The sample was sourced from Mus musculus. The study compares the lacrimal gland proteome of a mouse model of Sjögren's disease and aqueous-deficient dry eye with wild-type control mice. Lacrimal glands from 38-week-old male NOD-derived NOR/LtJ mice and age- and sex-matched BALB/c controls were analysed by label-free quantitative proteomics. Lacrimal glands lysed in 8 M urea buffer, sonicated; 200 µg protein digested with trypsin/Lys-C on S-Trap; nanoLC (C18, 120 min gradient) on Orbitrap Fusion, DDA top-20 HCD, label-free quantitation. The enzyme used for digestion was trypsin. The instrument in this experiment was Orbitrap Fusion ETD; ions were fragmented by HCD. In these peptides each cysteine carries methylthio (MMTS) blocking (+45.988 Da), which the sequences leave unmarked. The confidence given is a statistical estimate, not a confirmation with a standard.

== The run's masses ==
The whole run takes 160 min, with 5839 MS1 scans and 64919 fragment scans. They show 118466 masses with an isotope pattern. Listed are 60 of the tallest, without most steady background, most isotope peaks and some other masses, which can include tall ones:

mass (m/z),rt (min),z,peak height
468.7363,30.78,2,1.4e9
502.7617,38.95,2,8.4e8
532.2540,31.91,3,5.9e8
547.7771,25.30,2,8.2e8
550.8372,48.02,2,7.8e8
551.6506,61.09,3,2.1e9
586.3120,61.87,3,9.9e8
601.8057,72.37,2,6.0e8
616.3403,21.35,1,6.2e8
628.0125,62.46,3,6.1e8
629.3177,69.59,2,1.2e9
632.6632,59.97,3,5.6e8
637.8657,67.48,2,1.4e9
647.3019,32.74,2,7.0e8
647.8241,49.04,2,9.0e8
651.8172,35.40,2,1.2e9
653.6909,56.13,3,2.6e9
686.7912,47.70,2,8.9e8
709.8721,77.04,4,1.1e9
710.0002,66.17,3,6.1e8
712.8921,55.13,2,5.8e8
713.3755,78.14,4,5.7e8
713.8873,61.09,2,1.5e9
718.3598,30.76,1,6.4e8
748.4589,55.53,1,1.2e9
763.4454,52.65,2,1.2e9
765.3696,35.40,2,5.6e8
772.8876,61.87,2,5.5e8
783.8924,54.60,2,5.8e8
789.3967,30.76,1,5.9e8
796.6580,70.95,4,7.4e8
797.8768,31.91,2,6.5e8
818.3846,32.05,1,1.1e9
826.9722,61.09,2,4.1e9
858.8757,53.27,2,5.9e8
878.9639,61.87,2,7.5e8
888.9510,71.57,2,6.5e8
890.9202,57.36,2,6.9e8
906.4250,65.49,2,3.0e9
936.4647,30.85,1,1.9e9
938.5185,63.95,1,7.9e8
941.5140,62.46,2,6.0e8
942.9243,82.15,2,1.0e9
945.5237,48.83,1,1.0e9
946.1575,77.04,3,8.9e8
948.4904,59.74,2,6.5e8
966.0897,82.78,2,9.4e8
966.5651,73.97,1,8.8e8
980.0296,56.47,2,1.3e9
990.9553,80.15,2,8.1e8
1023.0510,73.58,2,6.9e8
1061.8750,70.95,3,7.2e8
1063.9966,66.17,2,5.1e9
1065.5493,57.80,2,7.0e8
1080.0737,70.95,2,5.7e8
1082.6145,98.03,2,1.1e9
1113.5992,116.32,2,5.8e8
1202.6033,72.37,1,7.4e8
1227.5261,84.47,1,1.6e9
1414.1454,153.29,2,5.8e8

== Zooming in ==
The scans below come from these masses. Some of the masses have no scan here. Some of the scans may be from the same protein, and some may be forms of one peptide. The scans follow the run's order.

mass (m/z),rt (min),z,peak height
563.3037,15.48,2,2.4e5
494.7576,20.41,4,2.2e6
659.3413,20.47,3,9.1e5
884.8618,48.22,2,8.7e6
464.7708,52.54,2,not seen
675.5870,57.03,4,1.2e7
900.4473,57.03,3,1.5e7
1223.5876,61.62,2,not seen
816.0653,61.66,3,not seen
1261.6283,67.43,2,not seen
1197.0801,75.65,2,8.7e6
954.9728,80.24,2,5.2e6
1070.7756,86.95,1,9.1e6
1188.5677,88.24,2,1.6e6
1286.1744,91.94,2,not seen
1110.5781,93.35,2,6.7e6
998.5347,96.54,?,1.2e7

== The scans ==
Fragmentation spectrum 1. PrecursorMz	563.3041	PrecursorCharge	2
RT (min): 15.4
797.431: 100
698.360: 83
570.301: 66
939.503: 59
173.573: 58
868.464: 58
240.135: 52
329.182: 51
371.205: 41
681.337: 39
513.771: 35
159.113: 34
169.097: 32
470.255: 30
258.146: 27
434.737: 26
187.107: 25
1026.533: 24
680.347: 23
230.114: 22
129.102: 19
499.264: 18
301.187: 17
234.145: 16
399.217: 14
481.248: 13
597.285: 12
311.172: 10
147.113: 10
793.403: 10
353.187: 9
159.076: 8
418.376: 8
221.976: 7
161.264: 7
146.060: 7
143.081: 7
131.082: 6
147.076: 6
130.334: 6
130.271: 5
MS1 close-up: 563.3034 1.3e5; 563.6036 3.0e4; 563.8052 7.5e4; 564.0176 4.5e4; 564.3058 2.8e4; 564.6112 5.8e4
Fragment assignments: 147.11 y(1)+ +K, 234.15 y(2)+ +S, 371.21 y(3)+ +H, 499.26 y(4)+ +Q, 570.30 y(5)+ +A, 698.36 y(6)+ +Q, 797.43 y(7)+ +V, 399.22 y(7)++, 868.46 y(8)+ +A, 434.74 y(8)++, 939.50 y(9)+ +A, 470.26 y(9)++, 1026.53 y(10)+ +S, 513.77 y(10)++, 187.11 b(2)+ +VS, 258.15 b(3)+ +A, 329.18 b(4)+ +A, 129.10 y(1)-H2O+, 481.25 y(4)-H2O+, 680.35 y(6)-H2O+, 681.34 y(6)-NH3+, 169.10 b(2)-H2O+, 240.14 b(3)-H2O+, 311.17 b(4)-H2O+, 159.11 a(2)+, 301.19 a(4)+, 131.08 int. SA-CO, 143.08 int. AA, 159.08 int. SA, 230.11 int. SAA
Candidates:
1. VSAAVQAQHSK | 99%

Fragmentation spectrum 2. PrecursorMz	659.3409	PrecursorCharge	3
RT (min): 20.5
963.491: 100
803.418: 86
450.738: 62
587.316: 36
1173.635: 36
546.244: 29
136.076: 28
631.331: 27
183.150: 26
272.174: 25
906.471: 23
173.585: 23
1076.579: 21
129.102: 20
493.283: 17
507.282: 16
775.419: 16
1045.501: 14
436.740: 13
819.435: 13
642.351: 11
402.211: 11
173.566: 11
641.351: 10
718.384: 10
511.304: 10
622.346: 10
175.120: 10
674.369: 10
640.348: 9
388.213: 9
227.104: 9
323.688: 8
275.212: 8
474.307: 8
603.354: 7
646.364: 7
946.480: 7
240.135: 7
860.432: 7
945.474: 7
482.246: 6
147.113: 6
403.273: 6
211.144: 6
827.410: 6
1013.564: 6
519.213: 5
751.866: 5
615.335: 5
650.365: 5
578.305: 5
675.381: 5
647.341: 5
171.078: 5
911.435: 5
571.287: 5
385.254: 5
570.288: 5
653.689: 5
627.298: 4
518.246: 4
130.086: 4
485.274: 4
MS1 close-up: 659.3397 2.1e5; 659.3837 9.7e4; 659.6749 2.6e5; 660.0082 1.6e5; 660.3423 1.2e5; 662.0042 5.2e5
Fragment assignments: 147.11 y(1)+ +K, 275.21 y(2)+ +K, 403.27 y(3)+ +Q, 474.31 y(4)+ +A, 603.35 y(5)+ +E, 718.38 y(6)+ +D, 819.44 y(7)+ +T, 906.47 y(8)+ +S, 963.49 y(9)+ +G, 482.25 y(9)++, 1076.58 y(10)+ +I, 1173.64 y(11)+ +P, 587.32 y(11)++, 511.30 b(4)+, 674.37 b(5)+ +Y, 803.42 b(6)+ +E, 402.21 b(6)++, 450.74 b(7)++ +P, 1013.56 b(8)+ +I, 507.28 b(8)++, 751.87 b(13)++, 129.10 y(1)-H2O+, 130.09 y(1)-NH3+, 945.47 y(9)-H2O+, 578.31 y(11)-H2O++, 775.42 a(6)+, 227.10 int. PE, 519.21 int. PEYE, 136.08 immonium Y, 946.48 y(9)-H2O+ iso1
Candidates:
1. RKPEYEPIGSTDEAQKK | 99%

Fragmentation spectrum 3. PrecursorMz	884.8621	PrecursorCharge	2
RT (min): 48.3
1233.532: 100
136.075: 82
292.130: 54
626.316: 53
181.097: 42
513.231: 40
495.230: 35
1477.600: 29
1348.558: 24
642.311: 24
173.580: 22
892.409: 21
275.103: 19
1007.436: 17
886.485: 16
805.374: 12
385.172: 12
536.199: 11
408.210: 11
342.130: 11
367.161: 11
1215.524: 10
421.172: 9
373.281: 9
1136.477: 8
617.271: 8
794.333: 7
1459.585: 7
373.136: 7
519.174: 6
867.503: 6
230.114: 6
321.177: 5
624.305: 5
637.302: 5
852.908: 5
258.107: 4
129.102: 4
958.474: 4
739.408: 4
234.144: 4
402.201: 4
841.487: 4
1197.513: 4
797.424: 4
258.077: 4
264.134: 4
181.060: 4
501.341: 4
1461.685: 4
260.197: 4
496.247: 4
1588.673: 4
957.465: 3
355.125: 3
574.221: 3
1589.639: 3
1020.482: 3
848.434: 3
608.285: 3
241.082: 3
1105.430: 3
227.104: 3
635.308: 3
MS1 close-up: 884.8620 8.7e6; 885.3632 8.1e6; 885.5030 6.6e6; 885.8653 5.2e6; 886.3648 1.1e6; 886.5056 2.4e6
Fragment assignments: 234.14 y(2)+ +SK, 321.18 y(3)+ +S, 408.21 y(4)+ +S, 642.31 y(6)+ +FS, 805.37 y(7)+ +Y, 892.41 y(8)+ +S, 1007.44 y(9)+ +D, 1136.48 y(10)+ +E, 1233.53 y(11)+ +P, 617.27 y(11)++, 1348.56 y(12)+ +D, 1477.60 y(13)+ +E, 292.13 b(2)+ +YQ, 421.17 b(3)+ +E, 536.20 b(4)+ +D, 129.10 y(1)-H2O+, 624.31 y(6)-H2O+, 1215.52 y(11)-H2O+, 1459.59 y(13)-H2O+, 794.33 y(14)-H2O++, 275.10 b(2)-NH3+, 519.17 b(4)-NH3+, 264.13 a(2)+, 227.10 int. PE, 230.11 int. QE-CO, 258.11 int. QE, 342.13 int. EDP, 355.13 int. QED-H2O, 373.14 int. QED, 136.08 immonium Y
Candidates:
1. YQEDPEDSYFSSSSK | 99%

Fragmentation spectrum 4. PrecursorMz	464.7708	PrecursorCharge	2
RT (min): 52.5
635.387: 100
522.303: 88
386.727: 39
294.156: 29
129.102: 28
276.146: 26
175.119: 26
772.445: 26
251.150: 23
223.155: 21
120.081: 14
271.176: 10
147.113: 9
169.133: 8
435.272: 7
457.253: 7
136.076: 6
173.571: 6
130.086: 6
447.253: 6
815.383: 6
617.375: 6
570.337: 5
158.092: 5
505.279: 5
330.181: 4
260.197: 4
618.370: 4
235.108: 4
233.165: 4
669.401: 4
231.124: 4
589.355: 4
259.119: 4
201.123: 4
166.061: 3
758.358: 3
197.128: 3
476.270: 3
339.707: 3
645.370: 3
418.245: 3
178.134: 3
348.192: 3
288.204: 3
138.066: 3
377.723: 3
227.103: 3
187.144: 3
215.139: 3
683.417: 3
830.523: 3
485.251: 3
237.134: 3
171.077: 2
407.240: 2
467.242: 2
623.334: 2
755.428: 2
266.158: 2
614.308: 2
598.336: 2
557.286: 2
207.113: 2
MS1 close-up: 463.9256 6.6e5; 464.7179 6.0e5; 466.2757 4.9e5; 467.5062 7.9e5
Fragment assignments: 175.12 y(1)+ +R, 288.20 y(2)+ +I, 435.27 y(3)+ +F, 522.30 y(4)+ +S, 635.39 y(5)+ +L, 772.45 y(6)+ +H, 386.73 y(6)++, 294.16 b(3)+ +GVH, 407.24 b(4)+ +L, 158.09 y(1)-NH3+, 271.18 y(2)-NH3+, 418.25 y(3)-NH3+, 505.28 y(4)-NH3+, 617.38 y(5)-H2O+, 276.15 b(3)-H2O+, 623.33 b(6)-H2O+, 129.10 a(2)+, 266.16 a(3)+, 201.12 int. LS, 207.11 int. SF-CO, 223.16 int. HL-CO, 235.11 int. SF, 237.13 int. VH, 251.15 int. HL, 330.18 int. LSF-H2O, 348.19 int. LSF, 485.25 int. HLSF, 120.08 immonium F
Candidates:
1. GVHLSFIR | 99%

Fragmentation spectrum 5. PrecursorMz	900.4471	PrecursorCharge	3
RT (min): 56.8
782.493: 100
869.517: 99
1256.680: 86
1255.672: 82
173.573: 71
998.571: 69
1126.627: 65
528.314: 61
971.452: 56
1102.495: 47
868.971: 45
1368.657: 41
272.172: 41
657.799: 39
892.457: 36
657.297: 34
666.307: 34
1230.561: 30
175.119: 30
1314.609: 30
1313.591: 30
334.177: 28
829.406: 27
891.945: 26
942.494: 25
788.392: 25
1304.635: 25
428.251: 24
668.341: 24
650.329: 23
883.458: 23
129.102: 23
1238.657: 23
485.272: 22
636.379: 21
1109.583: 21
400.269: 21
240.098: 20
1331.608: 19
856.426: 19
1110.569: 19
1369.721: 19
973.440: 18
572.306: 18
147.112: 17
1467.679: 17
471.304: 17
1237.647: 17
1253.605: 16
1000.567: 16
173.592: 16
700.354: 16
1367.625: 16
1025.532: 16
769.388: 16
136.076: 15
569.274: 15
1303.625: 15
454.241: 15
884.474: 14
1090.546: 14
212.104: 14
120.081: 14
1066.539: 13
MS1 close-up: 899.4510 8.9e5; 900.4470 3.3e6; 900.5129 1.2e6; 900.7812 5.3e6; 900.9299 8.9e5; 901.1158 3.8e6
Fragment assignments: 175.12 y(1)+ +R, 272.17 y(2)+ +P, 400.27 y(3)+ +K, 471.30 y(4)+ +A, 782.49 y(7)+ +PTL, 869.52 y(8)+ +S, 998.57 y(9)+ +E, 1126.63 y(10)+ +Q, 1255.67 y(11)+ +E, 569.27 b(6)+, 668.34 b(7)+ +V, 769.39 b(8)+ +T, 856.43 b(9)+ +S, 971.45 b(10)+ +D, 1102.50 b(11)+ +M, 1230.56 b(12)+ +Q, 1331.61 b(13)+ +T, 666.31 b(13)++, 1109.58 y(10)-NH3+, 1237.65 y(11)-H2O+, 1238.66 y(11)-NH3+, 650.33 b(7)-H2O+, 1313.59 b(13)-H2O+, 657.30 b(13)-H2O++, 657.80 b(13)-NH3++, 1256.68 y(11)+ iso1
Candidates:
1. SGISHSVTSDMQTIEQESPTLAKPR | 99%

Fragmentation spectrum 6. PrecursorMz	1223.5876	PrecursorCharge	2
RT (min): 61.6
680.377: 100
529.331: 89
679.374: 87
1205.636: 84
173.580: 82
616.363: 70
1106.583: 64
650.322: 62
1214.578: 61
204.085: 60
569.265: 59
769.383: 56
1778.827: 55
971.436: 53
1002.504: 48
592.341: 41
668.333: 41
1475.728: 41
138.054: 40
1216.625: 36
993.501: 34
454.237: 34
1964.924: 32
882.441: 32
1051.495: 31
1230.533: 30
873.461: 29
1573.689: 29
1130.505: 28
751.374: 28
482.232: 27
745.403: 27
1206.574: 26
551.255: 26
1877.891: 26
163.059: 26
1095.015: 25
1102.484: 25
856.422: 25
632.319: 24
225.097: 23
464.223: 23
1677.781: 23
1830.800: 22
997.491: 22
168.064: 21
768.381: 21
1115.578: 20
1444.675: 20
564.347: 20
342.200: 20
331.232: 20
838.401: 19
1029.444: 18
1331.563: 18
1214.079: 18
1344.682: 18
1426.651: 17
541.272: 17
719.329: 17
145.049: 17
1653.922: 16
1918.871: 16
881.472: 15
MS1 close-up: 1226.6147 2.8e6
Against scan 5, this peptide measures about 253.16 Da lighter. Shared peaks include scan 5's b(6)+, b(7)+, b(8)+, b(9)+, b(10)+ and b(11)+. Moved by the same mass: scan 5's y(7)+ to 529.33 (y(5)+ here), y(8)+ to 616.36 (y(6)+ here), y(9)+ to 745.40 (y(7)+ here), y(10)+ to 873.46 (y(8)+ here), y(11)+ to 1002.50 (y(9)+ here).
Fragment assignments: 331.23 y(3)+ +LAK, 529.33 y(5)+ +PT, 616.36 y(6)+ +S, 745.40 y(7)+ +E, 873.46 y(8)+ +Q, 1002.50 y(9)+ +E, 1115.58 y(10)+ +I, 1216.63 y(11)+ +T, 1344.68 y(12)+ +Q, 1475.73 y(13)+ +M, 1677.78 y(15)+ +SD, 1778.83 y(16)+ +T, 1877.89 y(17)+ +V, 1964.92 y(18)+ +S, 1051.50 y(19)++ +H, 1095.02 y(20)++ +S, 482.23 b(5)+, 569.27 b(6)+ +S, 668.33 b(7)+ +V, 769.38 b(8)+ +T, 856.42 b(9)+ +S, 971.44 b(10)+ +D, 1102.48 b(11)+ +M, 1230.53 b(12)+ +Q, 1331.56 b(13)+ +T, 1444.68 b(14)+ +I, 1573.69 b(15)+ +E, 1830.80 b(17)+ +QE, 464.22 b(5)-H2O+, 551.26 b(6)-H2O+, 650.32 b(7)-H2O+, 751.37 b(8)-H2O+, 838.40 b(9)-H2O+, 1426.65 b(14)-H2O+, 454.24 a(5)+, 541.27 a(6)+, 1214.58 prec-H2O++, 225.10 int. SH
Candidates:
1. SGISHSVTSDMQTIEQESPTLAK | 99%

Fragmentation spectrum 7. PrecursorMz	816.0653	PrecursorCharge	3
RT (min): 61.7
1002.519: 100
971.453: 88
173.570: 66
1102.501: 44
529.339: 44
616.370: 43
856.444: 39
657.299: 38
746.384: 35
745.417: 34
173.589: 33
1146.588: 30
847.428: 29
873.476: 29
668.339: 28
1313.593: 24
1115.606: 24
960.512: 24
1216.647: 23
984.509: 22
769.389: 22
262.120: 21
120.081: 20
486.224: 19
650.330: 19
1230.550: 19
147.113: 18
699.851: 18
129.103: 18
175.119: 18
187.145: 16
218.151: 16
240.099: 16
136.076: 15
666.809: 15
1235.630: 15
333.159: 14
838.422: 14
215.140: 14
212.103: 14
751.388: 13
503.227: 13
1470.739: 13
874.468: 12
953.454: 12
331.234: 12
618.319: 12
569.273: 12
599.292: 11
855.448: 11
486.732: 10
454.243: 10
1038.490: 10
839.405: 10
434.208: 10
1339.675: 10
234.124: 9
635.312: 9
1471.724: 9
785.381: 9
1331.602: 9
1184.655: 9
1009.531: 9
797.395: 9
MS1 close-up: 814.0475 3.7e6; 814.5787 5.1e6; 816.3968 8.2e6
The same neutral mass as scan 6, in a different charge state and at about the same time. The peaks in common include scan 6's b(12)+, y(3)+, y(5)+, y(6)+, y(7)+, y(8)+, y(9)+ and y(11)+.
Fragment assignments: 147.11 y(1)+ +K, 218.15 y(2)+ +A, 331.23 y(3)+ +L, 529.34 y(5)+ +PT, 616.37 y(6)+ +S, 745.42 y(7)+ +E, 873.48 y(8)+ +Q, 1002.52 y(9)+ +E, 1115.61 y(10)+ +I, 1216.65 y(11)+ +T, 839.41 y(15)++, 569.27 b(6)+, 668.34 b(7)+ +V, 769.39 b(8)+ +T, 971.45 b(10)+ +SD, 486.22 b(10)++, 1102.50 b(11)+ +M, 1230.55 b(12)+ +Q, 1331.60 b(13)+ +T, 129.10 y(1)-H2O+, 855.45 y(8)-H2O+, 856.44 y(8)-NH3+, 984.51 y(9)-H2O+, 650.33 b(7)-H2O+, 751.39 b(8)-H2O+, 838.42 b(9)-H2O+, 953.45 b(10)-H2O+, 1313.59 b(13)-H2O+, 657.30 b(13)-H2O++, 187.15 int. TI-CO, 215.14 int. TI
Candidates:
1. SGISHSVTSDMQTIEQESPTLAK | 99%

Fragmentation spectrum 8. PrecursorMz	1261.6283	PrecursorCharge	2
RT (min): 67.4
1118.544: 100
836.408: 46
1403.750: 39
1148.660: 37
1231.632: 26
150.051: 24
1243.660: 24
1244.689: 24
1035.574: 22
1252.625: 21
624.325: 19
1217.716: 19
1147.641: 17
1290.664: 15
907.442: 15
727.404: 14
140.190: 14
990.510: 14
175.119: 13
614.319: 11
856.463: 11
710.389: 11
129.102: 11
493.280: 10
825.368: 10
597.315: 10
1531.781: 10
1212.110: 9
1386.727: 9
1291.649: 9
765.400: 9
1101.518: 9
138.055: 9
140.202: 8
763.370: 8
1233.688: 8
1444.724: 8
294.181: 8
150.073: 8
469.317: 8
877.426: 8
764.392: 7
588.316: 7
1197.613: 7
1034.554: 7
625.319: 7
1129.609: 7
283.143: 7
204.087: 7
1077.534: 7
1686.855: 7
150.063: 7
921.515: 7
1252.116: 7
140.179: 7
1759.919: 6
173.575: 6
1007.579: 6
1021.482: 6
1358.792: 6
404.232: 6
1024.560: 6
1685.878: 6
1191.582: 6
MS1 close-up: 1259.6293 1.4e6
Fragment assignments: 294.18 y(2)+ +FK, 493.28 y(4)+ +AQ, 624.33 y(5)+ +M, 836.41 y(7)+ +PD, 907.44 y(8)+ +A, 1021.48 y(9)+ +N, 1118.54 y(10)+ +P, 1231.63 y(11)+ +L, 1444.72 y(13)+ +NV, 1531.78 y(14)+ +S, 763.37 b(7)+, 877.43 b(8)+ +N, 990.51 b(9)+ +L, 1077.53 b(10)+ +S, 1191.58 b(11)+ +N, 1290.66 b(12)+ +V, 1403.75 b(13)+ +L, 1685.88 b(16)+ +PNA, 129.10 y(1)-H2O+, 404.23 y(3)-H2O+, 1101.52 y(10)-NH3+, 1386.73 b(13)-NH3+, 1252.12 prec-H2O++, 1252.63 prec-NH3++, 283.14 int. PNA
Candidates:
1. KQTAGNYNLSNVLPNAPDMAQFK via the M+1 peak | 99%

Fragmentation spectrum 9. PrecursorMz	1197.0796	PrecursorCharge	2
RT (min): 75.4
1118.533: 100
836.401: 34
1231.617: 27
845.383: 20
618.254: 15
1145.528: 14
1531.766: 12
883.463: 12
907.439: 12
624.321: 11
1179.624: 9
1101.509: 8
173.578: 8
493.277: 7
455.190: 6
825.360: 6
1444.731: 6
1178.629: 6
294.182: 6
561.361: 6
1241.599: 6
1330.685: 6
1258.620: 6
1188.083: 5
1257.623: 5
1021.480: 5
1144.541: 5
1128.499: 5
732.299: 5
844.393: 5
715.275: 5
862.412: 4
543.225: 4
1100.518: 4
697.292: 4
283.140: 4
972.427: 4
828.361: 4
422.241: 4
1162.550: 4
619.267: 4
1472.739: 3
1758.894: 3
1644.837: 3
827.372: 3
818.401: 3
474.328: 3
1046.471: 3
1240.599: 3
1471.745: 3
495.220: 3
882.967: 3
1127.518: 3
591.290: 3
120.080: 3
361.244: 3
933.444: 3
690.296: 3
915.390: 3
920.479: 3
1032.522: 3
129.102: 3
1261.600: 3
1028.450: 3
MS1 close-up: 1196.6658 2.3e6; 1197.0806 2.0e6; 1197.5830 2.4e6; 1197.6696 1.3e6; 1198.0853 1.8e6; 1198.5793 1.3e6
Fragment assignments: 294.18 y(2)+ +FK, 422.24 y(3)+ +Q, 493.28 y(4)+ +A, 624.32 y(5)+ +M, 836.40 y(7)+ +PD, 907.44 y(8)+ +A, 1021.48 y(9)+ +N, 1118.53 y(10)+ +P, 1231.62 y(11)+ +L, 1330.69 y(12)+ +V, 1444.73 y(13)+ +N, 1531.77 y(14)+ +S, 1644.84 y(15)+ +L, 1758.89 y(16)+ +N, 862.41 b(8)+, 1162.55 b(11)+ +SNV, 129.10 y(1)-H2O+, 1100.52 y(10)-H2O+, 1101.51 y(10)-NH3+, 283.14 b(3)-H2O+, 455.19 b(5)-NH3+, 618.25 b(6)-NH3+, 732.30 b(7)-NH3+, 844.39 b(8)-H2O+, 845.38 b(8)-NH3+, 1144.54 b(11)-H2O+, 1145.53 b(11)-NH3+, 1257.62 b(12)-H2O+, 1258.62 b(12)-NH3+, 1188.08 prec-H2O++, 495.22 int. PNAPD, 543.23 int. PDMAQ, 690.30 int. PDMAQF, 120.08 immonium F
Candidates:
1. QTAGNYNLSNVLPNAPDMAQFK | 99%

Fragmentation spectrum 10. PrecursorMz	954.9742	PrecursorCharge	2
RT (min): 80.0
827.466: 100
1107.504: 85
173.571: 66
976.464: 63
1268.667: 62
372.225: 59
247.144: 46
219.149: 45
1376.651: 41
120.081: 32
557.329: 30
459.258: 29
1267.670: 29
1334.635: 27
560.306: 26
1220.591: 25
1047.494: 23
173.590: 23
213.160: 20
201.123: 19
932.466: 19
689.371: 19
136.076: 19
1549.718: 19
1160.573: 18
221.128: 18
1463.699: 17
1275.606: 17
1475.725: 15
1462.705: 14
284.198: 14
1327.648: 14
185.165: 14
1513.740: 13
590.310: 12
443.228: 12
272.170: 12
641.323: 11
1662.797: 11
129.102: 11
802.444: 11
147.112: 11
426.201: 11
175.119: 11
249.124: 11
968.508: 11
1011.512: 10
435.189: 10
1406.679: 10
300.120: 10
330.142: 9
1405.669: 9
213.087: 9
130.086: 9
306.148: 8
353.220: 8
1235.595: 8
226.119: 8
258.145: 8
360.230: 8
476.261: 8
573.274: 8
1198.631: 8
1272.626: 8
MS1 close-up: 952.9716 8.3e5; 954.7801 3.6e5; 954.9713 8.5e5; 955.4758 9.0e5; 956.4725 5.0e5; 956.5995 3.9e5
Fragment assignments: 147.11 y(1)+ +K, 372.23 y(4)+ +PGA, 459.26 y(5)+ +S, 560.31 y(6)+ +T, 827.47 y(9)+ +PGL, 976.46 y(10)+ +C, 1107.50 y(11)+ +M, 1220.59 y(12)+ +I, 1334.64 y(13)+ +N, 1405.67 y(14)+ +A, 1462.71 y(15)+ +G, 1549.72 y(16)+ +S, 1662.80 y(17)+ +L, 247.14 b(2)+ +FV, 360.23 b(3)+ +L, 689.37 b(7)+, 802.44 b(8)+ +I, 129.10 y(1)-H2O+, 130.09 y(1)-NH3+, 201.12 y(2)-NH3+, 258.15 y(3)-NH3+, 219.15 a(2)+, 185.17 int. VL-CO, 213.16 int. VL, 226.12 int. PGA, 330.14 int. SGAN, 120.08 immonium F, 1406.68 y(14)+ iso1, 1463.70 y(15)+ iso1
Candidates:
1. FVLSGANIMCPGLTSPGAK | 99%
Probable co-eluting peptide: TFGEVTDLDNEVNGMLR, charge 2, m/z 955.45; its peaks: 175.12 y(1)+, 249.12 b(2)+, 306.15 b(3)+, 435.19 b(4)+, 590.31 y(5)+, 932.47 y(8)+, 1047.49 y(9)+, 1160.57 y(10)+, 1275.61 y(11)+, 1376.65 y(12)+, 1475.73 y(13)+

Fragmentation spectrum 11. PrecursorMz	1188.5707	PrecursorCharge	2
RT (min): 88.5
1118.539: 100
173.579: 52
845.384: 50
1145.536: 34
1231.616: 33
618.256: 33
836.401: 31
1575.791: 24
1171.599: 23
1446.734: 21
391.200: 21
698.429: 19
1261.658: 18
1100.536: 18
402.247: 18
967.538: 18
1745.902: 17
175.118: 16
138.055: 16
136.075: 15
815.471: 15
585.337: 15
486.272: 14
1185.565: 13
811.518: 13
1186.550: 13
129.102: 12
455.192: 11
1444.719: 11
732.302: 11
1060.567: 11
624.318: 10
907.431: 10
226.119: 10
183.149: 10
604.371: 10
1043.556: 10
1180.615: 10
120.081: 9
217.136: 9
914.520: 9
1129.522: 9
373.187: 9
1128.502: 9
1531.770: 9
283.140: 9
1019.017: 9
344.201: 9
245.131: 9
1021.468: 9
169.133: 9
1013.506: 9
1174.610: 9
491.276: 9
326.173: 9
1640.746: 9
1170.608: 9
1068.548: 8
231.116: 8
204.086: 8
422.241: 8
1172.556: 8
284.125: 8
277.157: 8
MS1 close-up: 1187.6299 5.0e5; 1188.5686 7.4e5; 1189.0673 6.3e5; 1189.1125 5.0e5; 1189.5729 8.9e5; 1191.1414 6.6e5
Compared with scan 9, the neutral mass is about 17.02 Da lighter. Recurring here: scan 9's y(5)+, y(7)+, y(8)+, y(9)+, y(10)+, y(11)+, y(13)+ and y(14)+. Shifted by that mass: scan 9's b(8)+ to 845.38, b(11)+ to 1145.54.
Fragment assignments: 422.24 y(3)+ +QFK, 624.32 y(5)+ +MA, 836.40 y(7)+ +PD, 907.43 y(8)+ +A, 1021.47 y(9)+ +N, 1118.54 y(10)+ +P, 1231.62 y(11)+ +L, 1444.72 y(13)+ +NV, 1531.77 y(14)+ +S, 284.13 b(3)+ +(pyro)-QTA, 455.19 b(5)+ +GN, 618.26 b(6)+ +Y, 732.30 b(7)+ +N, 845.38 b(8)+ +L, 1145.54 b(11)+ +SNV, 129.10 y(1)-H2O+, 277.16 y(2)-NH3+, 1100.54 y(10)-H2O+, 1128.50 b(11)-NH3+, 283.14 int. PNA, 391.20 int. YNL, 120.08 immonium F, 136.08 immonium Y
Candidates:
1. (pyro)-QTAGNYNLSNVLPNAPDMAQFK | 99%

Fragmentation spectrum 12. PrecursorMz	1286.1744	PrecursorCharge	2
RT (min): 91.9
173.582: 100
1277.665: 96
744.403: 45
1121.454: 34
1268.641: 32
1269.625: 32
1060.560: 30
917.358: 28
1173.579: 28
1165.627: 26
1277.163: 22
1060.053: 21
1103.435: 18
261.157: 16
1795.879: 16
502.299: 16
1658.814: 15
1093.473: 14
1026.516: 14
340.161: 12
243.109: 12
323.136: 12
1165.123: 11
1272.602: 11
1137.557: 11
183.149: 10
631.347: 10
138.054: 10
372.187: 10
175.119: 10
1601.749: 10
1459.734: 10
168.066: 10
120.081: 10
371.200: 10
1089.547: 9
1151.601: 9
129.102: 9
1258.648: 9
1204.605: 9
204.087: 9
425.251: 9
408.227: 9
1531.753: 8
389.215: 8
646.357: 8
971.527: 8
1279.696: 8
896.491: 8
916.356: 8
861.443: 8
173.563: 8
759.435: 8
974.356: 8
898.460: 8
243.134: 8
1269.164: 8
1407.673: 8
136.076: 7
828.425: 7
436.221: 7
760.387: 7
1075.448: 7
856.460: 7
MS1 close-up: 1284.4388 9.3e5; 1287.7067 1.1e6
Fragment assignments: 261.16 y(2)+ +NK, 389.22 y(3)+ +Q, 502.30 y(4)+ +L, 631.35 y(5)+ +E, 760.39 y(6)+ +E, 861.44 y(7)+ +T, 1089.55 y(9)+ +DL, 1459.73 y(13)+, 1658.81 y(16)+ +GAA, 1795.88 y(17)+ +H, 898.46 y(17)++, 1060.05 y(20)++ +PIL, 1165.12 y(22)++ +PL, 243.11 b(2)+ +QN, 340.16 b(3)+ +P, 129.10 y(1)-H2O+, 372.19 y(3)-NH3+, 323.14 b(3)-NH3+, 436.22 b(4)-NH3+, 646.36 b(6)-NH3+, 759.44 b(7)-NH3+, 896.49 b(8)-NH3+, 1165.63 b(12)-H2O+, 1279.70 b(13)-NH3+, 1026.52 b(20)-H2O++, 1204.61 b(23)-NH3++, 1277.16 prec-H2O++, 1277.67 prec-NH3++, 243.13 int. EL, 1060.56 y(20)++ iso1
Candidates:
1. QNPLPILHGAAALADDLTEELQNK | 99%

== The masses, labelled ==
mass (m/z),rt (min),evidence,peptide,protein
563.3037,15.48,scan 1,VSAAVQAQHSK,Rab3gap2
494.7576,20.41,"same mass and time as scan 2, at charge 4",RKPEYEPIGSTDEAQKK,Arfgap3
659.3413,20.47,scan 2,RKPEYEPIGSTDEAQKK,Arfgap3
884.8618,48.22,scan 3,YQEDPEDSYFSSSSK,Arfgap3
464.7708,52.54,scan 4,GVHLSFIR,Arfgap3 (or a close relative)
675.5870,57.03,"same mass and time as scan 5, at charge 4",SGISHSVTSDMQTIEQESPTLAKPR,Arfgap3
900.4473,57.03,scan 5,SGISHSVTSDMQTIEQESPTLAKPR,Arfgap3
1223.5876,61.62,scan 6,SGISHSVTSDMQTIEQESPTLAK,Arfgap3
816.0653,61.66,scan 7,SGISHSVTSDMQTIEQESPTLAK,Arfgap3
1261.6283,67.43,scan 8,KQTAGNYNLSNVLPNAPDMAQFK via the M+1 peak,Arfgap3
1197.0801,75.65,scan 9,QTAGNYNLSNVLPNAPDMAQFK,Arfgap3
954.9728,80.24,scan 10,FVLSGANIMCPGLTSPGAK,Mcts1 (or a close relative)
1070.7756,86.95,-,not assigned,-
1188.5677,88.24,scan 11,(pyro)-QTAGNYNLSNVLPNAPDMAQFK,Arfgap3
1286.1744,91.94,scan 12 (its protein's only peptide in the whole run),QNPLPILHGAAALADDLTEELQNK,Mpp7 (rests on one peptide)
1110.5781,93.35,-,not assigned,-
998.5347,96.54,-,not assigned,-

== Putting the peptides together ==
- Scans 2, 3, 4, 5, 6, 7, 8, 9 and 11: 7 peptides of ADP-ribosylation factor GTPase-activating protein 3 (Arfgap3, Q9D8S3). These scans cover residues 56-63, 314-338, 341-355, 411-427 and 474-496 of its 523 residues. 1 of the peptides could also come from a close relative.